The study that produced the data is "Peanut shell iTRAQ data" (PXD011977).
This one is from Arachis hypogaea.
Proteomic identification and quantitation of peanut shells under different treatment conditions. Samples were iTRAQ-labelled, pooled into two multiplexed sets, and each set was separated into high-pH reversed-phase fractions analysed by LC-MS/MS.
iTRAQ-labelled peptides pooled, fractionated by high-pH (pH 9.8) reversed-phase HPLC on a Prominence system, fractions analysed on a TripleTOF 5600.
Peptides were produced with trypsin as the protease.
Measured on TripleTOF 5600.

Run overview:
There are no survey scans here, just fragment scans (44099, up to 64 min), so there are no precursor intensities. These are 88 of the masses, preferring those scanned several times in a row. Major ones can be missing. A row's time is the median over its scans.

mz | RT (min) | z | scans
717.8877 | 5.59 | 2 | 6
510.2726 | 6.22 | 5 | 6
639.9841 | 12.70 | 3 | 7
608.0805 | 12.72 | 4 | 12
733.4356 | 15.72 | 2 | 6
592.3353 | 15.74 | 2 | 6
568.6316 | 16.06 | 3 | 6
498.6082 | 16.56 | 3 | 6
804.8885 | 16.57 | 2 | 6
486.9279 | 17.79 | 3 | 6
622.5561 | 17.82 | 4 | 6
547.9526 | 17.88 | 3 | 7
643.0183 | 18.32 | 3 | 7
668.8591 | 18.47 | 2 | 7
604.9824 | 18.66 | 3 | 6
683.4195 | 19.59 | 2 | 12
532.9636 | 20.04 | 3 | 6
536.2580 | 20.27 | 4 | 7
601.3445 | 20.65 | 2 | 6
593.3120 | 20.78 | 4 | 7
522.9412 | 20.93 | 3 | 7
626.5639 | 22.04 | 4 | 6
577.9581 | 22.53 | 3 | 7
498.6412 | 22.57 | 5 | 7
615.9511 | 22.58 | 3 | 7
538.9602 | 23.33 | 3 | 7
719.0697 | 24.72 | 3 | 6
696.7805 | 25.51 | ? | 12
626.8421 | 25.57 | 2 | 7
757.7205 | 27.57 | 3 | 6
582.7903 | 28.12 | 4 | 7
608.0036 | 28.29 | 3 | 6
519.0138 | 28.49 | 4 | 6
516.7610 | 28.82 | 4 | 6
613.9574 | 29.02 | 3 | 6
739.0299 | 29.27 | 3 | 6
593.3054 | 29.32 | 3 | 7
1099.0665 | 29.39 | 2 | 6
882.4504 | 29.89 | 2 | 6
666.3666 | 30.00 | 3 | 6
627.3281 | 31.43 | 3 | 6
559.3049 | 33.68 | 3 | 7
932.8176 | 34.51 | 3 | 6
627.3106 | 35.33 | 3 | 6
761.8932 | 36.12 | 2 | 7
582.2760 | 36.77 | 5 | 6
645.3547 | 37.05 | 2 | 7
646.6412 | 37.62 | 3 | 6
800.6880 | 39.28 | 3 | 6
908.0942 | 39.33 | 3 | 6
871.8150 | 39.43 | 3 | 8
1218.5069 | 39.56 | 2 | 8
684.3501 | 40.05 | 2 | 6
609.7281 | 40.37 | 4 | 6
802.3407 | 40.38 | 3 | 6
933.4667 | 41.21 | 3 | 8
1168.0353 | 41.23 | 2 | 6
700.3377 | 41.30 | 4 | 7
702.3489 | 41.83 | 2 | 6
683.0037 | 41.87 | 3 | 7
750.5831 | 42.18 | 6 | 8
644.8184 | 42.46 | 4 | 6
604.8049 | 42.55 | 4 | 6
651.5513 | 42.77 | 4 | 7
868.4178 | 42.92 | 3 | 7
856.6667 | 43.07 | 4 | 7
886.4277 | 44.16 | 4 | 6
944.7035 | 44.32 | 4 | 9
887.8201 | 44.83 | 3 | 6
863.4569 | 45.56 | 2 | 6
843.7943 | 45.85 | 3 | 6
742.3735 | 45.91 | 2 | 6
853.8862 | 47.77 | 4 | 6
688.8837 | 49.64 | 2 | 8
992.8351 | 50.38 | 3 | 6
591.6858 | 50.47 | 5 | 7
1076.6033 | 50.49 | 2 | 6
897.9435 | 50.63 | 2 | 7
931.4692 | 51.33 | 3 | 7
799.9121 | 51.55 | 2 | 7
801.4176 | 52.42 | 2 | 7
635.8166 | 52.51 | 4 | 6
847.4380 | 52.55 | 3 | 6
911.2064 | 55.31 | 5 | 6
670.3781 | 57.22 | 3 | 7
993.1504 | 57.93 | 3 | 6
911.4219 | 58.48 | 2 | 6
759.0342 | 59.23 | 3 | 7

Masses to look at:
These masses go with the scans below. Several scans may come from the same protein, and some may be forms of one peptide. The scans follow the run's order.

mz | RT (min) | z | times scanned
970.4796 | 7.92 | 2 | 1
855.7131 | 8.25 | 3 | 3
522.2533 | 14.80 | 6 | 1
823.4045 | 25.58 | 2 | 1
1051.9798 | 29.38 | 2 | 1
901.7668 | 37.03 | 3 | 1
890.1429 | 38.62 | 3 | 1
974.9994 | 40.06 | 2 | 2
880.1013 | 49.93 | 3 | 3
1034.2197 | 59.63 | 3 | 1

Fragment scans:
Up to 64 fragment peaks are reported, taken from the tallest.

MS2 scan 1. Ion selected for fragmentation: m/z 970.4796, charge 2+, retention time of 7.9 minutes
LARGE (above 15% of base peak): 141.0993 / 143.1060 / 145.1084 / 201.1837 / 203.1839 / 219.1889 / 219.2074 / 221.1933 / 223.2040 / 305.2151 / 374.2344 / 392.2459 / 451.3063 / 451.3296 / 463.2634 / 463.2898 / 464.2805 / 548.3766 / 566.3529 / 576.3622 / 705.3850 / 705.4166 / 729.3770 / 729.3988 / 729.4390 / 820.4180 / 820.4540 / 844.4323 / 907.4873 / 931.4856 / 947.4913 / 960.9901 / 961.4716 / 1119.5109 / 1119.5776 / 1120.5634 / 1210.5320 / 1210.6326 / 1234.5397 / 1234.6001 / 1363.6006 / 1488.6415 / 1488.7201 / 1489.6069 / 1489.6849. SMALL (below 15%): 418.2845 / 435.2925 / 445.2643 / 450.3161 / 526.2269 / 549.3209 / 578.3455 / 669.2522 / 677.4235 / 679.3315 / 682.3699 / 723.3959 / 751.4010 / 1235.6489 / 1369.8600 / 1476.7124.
Annotated peaks: 566.3529 y2 +DK[iTRAQ8plex] | 729.3988 y3 +Y | 844.4323 y4 +D | 931.4856 y5 +S | 1363.6006 y9 | 1476.7124 y10 +I | 392.2459 b1 +[iTRAQ8plex]-S | 463.2898 b2 +A | 576.3622 b3 +I | 705.4166 b4 +E | 1488.6415 b11 | 549.3209 y2-NH3 | 445.2643 b2-H2O | 435.2925 a2 | 548.3766 a3 | 960.9901 p-H2O 2+ | 961.4716 p-NH3 2+ | 305.2151 whole tag
Proposed sequence: [iTRAQ8plex]-SAIEN[Deamidated]STSDYDK[iTRAQ8plex] with an M+1 precursor, probability 0.90
From: Chaperonin CPN60-2 (Ahy_B09g098392, A0A444XRR7)

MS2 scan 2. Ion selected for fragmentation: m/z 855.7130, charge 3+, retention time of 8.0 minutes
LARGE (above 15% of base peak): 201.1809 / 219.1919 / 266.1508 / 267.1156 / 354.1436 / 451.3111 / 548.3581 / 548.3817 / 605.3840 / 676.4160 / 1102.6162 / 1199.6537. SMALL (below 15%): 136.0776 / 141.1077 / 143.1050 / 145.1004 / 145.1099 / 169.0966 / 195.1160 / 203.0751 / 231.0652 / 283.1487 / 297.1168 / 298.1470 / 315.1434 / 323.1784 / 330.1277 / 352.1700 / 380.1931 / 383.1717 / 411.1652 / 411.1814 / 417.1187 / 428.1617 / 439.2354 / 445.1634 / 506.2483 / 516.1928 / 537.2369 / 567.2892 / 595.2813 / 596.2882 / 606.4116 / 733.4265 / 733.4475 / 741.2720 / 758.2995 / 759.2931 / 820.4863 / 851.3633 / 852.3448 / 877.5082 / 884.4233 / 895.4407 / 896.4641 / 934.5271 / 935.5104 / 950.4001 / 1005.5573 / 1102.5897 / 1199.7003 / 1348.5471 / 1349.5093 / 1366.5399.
Annotated peaks: 451.3111 y1 +K[iTRAQ8plex] | 548.3817 y2 +P | 605.3840 y3 +G | 676.4160 y4 +A | 733.4475 y5 +G | 820.4863 y6 +S | 877.5082 y7 +G | 934.5271 y8 +G | 1005.5573 y9 +A | 1102.6162 y10 +P | 1199.6537 y11 +P | 950.4001 b10 | 1366.5399 b14 | 1349.5093 b14-NH3 | 267.1156 a2 | 169.0966 int. AP | 266.1508 int. APP | 330.1277 int. VDD | 380.1931 int. PPAGG | 136.0776 imm(Y)
Proposed sequence: MYQGGAGGEVDDDAPPAGGSGAGPK[iTRAQ8plex], probability 0.99
From: Heat shock cognate 70 kDa protein (Ahy_A04g017187, A0A445DA98)

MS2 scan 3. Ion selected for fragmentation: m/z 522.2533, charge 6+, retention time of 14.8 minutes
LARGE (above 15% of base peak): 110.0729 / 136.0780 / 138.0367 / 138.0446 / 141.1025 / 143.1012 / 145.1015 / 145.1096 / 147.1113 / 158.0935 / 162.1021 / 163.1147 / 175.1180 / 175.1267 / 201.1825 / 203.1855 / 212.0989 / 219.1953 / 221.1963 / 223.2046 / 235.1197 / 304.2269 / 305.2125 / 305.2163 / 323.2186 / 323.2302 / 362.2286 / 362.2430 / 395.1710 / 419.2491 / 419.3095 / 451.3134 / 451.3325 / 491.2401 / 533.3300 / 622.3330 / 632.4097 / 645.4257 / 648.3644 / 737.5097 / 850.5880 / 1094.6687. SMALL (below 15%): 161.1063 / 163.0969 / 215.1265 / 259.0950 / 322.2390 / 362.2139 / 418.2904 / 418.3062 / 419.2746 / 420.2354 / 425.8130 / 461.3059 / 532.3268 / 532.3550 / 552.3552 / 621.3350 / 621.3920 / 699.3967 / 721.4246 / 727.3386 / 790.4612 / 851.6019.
Annotated peaks: no assignments
Proposed sequence: no reliable match

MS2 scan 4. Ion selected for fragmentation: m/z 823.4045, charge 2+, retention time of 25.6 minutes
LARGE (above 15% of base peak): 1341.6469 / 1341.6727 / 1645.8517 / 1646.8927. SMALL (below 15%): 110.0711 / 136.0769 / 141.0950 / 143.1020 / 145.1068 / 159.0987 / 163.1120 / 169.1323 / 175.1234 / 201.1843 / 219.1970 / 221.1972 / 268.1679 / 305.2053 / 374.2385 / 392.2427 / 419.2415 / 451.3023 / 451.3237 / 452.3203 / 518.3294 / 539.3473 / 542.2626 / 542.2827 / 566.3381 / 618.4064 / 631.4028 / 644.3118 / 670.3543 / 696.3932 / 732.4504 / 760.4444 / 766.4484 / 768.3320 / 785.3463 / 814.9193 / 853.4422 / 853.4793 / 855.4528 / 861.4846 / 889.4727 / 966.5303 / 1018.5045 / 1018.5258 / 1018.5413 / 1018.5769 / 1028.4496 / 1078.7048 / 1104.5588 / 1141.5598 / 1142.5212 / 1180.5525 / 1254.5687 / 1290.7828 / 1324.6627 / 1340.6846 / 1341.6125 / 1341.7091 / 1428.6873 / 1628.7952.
Annotated peaks: 542.2626 y4 | 785.3463 y6 +NE | 1028.4496 y8 +NE | 392.2427 b1 +[iTRAQ8plex]-S | 618.4064 b3 +LL | 732.4504 b4 +N | 861.4846 b5 +E | 1104.5588 b7 +NE | 1324.6627 b9 +YG | 768.3320 y6-NH3 | 814.9193 p-NH3 2+ | 136.0769 imm(Y)
Proposed sequence: [iTRAQ8plex]-SLLNENEYGFR, probability 0.90
From: Uncharacterized protein (Ahy_A03g016089, A0A445E284)

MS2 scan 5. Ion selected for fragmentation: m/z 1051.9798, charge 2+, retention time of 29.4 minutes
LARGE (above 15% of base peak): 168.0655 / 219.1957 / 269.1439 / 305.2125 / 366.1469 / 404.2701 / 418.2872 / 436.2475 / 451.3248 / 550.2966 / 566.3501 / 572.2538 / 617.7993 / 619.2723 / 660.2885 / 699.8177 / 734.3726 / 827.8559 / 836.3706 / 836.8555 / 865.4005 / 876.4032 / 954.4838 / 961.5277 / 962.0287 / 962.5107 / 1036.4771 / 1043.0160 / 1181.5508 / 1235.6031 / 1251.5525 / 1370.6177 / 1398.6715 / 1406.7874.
Annotated peaks: 1181.5508 y12 | 436.2475 b1 +[iTRAQ8plex]-M | 550.2966 b2 +N | 734.3726 b4 +PS | 865.4005 b5 +M | 1036.4771 b7 +GN | 1251.5525 b9 +TN | 1398.6715 b10 +F | 305.2125 whole tag
Proposed sequence: [iTRAQ8plex]-MNPSMGNTNFSEGAAGLT, probability 0.90
From: TATA element modulatory factor 1 TATA binding domain-containing protein (Ahy_B08g094463, A0A444Y950)

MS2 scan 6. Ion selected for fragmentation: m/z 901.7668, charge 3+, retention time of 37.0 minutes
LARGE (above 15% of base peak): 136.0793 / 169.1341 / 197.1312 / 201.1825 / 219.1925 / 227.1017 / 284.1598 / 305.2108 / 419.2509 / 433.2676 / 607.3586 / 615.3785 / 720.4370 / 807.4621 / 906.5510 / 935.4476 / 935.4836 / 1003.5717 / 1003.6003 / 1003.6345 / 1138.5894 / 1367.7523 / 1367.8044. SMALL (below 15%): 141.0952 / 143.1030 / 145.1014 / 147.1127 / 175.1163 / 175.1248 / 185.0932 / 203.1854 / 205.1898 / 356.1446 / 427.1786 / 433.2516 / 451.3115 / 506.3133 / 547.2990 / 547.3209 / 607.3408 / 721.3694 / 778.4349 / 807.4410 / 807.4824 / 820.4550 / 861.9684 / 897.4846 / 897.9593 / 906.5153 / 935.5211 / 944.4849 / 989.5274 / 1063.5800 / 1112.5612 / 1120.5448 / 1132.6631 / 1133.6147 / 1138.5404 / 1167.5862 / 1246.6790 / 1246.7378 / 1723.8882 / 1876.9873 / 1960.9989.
Annotated peaks: 451.3115 y1 +K[iTRAQ8plex] | 944.4849 y6 | 419.2509 b1 +[iTRAQ8plex]-N | 615.3785 b3 +PV | 778.4349 b4 +Y | 1138.5894 b8 | 1120.5448 b8-H2O | 305.2108 whole tag
Proposed sequence: [iTRAQ8plex]-NPVYSDTGMVDYLSGDAYK[iTRAQ8plex], probability 0.90
From: TOM1-like protein (Ahy_A07g033859, A0A445CAC1)

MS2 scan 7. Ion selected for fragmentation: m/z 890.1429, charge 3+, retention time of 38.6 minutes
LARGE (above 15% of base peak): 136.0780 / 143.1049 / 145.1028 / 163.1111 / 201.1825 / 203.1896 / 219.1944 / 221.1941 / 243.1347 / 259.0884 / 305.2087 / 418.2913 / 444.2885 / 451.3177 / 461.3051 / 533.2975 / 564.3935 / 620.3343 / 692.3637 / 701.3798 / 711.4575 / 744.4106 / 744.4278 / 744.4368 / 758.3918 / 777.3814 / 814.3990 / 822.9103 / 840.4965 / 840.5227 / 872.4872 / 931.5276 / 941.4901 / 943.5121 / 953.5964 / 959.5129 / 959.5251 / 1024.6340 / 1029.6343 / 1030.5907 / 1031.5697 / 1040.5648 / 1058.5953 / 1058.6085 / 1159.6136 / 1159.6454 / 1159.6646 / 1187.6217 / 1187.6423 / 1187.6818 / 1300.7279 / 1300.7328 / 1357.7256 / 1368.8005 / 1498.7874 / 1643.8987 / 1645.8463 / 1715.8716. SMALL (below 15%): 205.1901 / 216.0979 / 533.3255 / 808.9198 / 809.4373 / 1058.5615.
Annotated peaks: 451.3177 y1 +K[iTRAQ8plex] | 564.3935 y2 +L | 711.4575 y3 +F | 840.5227 y4 +E | 953.5964 y5 +I | 1024.6340 y6 +A | 461.3051 b1 +[iTRAQ8plex]-R | 744.4278 b4 +APD | 872.4872 b5 +Q | 959.5251 b6 +S | 1058.5953 b7 +V | 1187.6423 b8 +E | 1300.7279 b9 +L | 701.3798 b10 2+ +T | 1715.8716 b13 +NEA | 1040.5648 b7-H2O | 1498.7874 b11-NH3 | 814.3990 b12-NH3 2+ | 931.5276 a6 | 1030.5907 a7
Proposed sequence: [iTRAQ8plex]-RAPDQSVELTNEAIEFLK[iTRAQ8plex], probability 0.99
From: Mitochondrial Rho GTPase (DS421_19g652850, A0A6B9V6X6)

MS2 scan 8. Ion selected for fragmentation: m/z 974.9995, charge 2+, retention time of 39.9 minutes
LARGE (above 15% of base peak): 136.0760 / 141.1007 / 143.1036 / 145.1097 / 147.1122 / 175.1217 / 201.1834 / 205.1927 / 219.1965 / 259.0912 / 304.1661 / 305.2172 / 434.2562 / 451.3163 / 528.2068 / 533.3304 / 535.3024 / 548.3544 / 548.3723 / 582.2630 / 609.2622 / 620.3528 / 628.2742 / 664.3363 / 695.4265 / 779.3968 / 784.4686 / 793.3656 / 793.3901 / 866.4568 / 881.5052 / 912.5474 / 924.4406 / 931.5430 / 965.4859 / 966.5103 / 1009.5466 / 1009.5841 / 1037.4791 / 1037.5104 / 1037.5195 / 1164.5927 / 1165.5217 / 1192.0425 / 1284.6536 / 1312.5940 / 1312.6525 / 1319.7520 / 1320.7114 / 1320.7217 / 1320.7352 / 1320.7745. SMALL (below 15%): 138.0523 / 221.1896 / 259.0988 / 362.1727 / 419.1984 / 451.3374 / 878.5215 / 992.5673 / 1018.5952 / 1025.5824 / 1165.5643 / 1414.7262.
Annotated peaks: 451.3163 y1 +K[iTRAQ8plex] | 784.4686 y3 +FW | 1414.7262 y8 | 434.2562 b1 +[iTRAQ8plex]-E | 535.3024 b2 +T | 664.3363 b3 +E | 793.3901 b4 +E | 924.4406 b5 +M | 1037.5104 b6 +L | 1165.5643 b7 +Q | 1312.6525 b8 +F | 966.5103 p-NH3 2+
Proposed sequence: [iTRAQ8plex]-ETEEMLQFWK[iTRAQ8plex], probability 0.99
From: Putative cinnamyl alcohol dehydrogenase (Ahy_B09g099967, A0A444XVB0)

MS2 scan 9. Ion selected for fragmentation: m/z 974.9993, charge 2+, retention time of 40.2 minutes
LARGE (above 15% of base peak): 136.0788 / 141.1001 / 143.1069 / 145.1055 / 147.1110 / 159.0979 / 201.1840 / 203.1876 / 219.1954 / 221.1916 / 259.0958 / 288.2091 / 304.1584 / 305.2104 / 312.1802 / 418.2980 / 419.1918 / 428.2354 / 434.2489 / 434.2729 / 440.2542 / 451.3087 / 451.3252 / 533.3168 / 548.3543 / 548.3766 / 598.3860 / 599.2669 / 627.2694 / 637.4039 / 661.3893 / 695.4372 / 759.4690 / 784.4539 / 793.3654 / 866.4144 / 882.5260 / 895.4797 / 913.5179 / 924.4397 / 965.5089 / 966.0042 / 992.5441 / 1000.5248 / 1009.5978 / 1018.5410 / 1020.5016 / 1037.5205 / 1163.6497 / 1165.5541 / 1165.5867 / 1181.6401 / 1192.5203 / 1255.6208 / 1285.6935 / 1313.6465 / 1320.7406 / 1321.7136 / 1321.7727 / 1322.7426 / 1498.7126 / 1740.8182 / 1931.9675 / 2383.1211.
The same precursor as scan 8 and at about the same time. The peaks in common include scan 8's b1, b5, b6, b7, y1 and y3.
Annotated peaks: 451.3252 y1 +K[iTRAQ8plex] | 637.4039 y2 +W | 784.4539 y3 +F | 1285.6935 y7 | 434.2489 b1 +[iTRAQ8plex]-E | 924.4397 b5 | 1037.5205 b6 +L | 1165.5867 b7 +Q | 1498.7126 b9 +FW | 966.0042 p-H2O 2+
Proposed sequence: [iTRAQ8plex]-ETEEMLQFWK[iTRAQ8plex], probability 0.99
From: Putative cinnamyl alcohol dehydrogenase (Ahy_B09g099967, A0A444XVB0)

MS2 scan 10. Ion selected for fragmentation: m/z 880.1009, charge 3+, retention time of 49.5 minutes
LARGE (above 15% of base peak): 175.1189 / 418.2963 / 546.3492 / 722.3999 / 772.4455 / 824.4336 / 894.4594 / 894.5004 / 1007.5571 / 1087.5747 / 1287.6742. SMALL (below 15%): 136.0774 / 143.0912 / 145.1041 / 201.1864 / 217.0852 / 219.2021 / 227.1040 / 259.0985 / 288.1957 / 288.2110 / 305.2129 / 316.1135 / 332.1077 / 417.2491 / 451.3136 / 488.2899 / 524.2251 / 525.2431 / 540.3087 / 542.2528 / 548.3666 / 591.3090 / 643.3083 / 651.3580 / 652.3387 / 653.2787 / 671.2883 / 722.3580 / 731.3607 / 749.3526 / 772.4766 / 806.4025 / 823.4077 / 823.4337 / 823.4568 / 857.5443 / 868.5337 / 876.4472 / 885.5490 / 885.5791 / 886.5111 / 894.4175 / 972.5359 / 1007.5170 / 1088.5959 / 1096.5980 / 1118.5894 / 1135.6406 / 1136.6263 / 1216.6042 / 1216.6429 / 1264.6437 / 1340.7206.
Annotated peaks: 175.1189 y1 +R | 417.2491 y3 +EL | 488.2899 y4 +A | 651.3580 y5 +Y | 823.4337 y7 +TA | 894.4594 y8 +A | 1007.5571 y9 +I | 1264.6437 y11 +EQ | 418.2963 b1 +[iTRAQ8plex]-I | 546.3492 b2 +Q | 772.4455 b4 +PE | 885.5490 b5 +L | 1087.5747 b7 +SD | 1216.6429 b8 +E | 1287.6742 b9 +A | 806.4025 y7-NH3 | 876.4472 y8-H2O | 1118.5894 y10-NH3 | 857.5443 a5 | 227.1040 int. PE | 316.1135 int. DEA | 332.1077 int. SDE | 671.2883 int. PELSDE | 136.0774 imm(Y) | 305.2129 whole tag
Proposed sequence: [iTRAQ8plex]-IQPELSDEASEQIATAYAELR, probability 0.99
From: DNA replication licensing factor MCM3 (Ahy_A03g010419, A0A445DM54)

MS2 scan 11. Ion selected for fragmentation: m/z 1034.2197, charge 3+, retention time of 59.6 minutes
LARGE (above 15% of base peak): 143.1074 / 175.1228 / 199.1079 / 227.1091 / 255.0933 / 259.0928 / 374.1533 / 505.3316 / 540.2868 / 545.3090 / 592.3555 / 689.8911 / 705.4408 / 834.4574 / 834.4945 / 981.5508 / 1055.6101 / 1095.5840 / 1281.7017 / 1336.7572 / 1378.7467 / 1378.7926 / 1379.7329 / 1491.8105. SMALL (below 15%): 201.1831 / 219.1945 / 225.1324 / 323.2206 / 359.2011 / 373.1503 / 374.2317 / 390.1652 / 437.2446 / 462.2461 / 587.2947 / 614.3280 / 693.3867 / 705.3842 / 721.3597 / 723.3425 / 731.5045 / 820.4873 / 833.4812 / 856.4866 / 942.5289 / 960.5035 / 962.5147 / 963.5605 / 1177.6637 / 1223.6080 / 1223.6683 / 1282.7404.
Annotated peaks: 545.3090 y4 | 942.5289 y8 | 1055.6101 y9 +L | 1281.7017 y11 +PE | 1378.7467 y12 +P | 689.8911 y12 2+ | 505.3316 b2 +[iTRAQ8plex]-SL | 592.3555 b3 +S | 705.4408 b4 +L | 834.4945 b5 +E | 981.5508 b6 +F | 1095.5840 b7 +N | 1223.6683 b8 +Q | 1336.7572 b9 +L | 963.5605 b6-H2O
Proposed sequence: [iTRAQ8plex]-SLSLEFNQLSGELPPELGNLLQLER, probability 0.99
From: non-specific serine/threonine protein kinase (Ahy_A07g037154, A0A445CHZ2)

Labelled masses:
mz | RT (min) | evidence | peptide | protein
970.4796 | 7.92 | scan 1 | [iTRAQ8plex]-SAIEN[Deamidated]STSDYDK[iTRAQ8plex] with an M+1 precursor | Chaperonin CPN60-2 (A0A444XRR7)
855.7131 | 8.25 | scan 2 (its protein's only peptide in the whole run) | MYQGGAGGEVDDDAPPAGGSGAGPK[iTRAQ8plex] | Heat shock cognate 70 kDa protein (A0A445DA98) (rests on one peptide)
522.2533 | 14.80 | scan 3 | unassigned | -
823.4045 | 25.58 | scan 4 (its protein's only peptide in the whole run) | [iTRAQ8plex]-SLLNENEYGFR | Uncharacterized protein (A0A445E284) (rests on one peptide)
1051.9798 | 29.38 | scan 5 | [iTRAQ8plex]-MNPSMGNTNFSEGAAGLT | TATA element modulatory factor 1 TATA binding domain-containing protein (A0A444Y950)
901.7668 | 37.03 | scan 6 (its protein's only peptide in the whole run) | [iTRAQ8plex]-NPVYSDTGMVDYLSGDAYK[iTRAQ8plex] | TOM1-like protein (A0A445CAC1) (rests on one peptide)
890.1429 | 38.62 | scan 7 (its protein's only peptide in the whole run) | [iTRAQ8plex]-RAPDQSVELTNEAIEFLK[iTRAQ8plex] | Mitochondrial Rho GTPase (A0A6B9V6X6) (rests on one peptide)
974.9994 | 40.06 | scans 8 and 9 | [iTRAQ8plex]-ETEEMLQFWK[iTRAQ8plex] | Putative cinnamyl alcohol dehydrogenase (A0A444XVB0)
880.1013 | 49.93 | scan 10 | [iTRAQ8plex]-IQPELSDEASEQIATAYAELR | DNA replication licensing factor MCM3 (A0A445DM54)
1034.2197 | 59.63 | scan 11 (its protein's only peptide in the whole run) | [iTRAQ8plex]-SLSLEFNQLSGELPPELGNLLQLER | non-specific serine/threonine protein kinase (A0A445CHZ2) (rests on one peptide)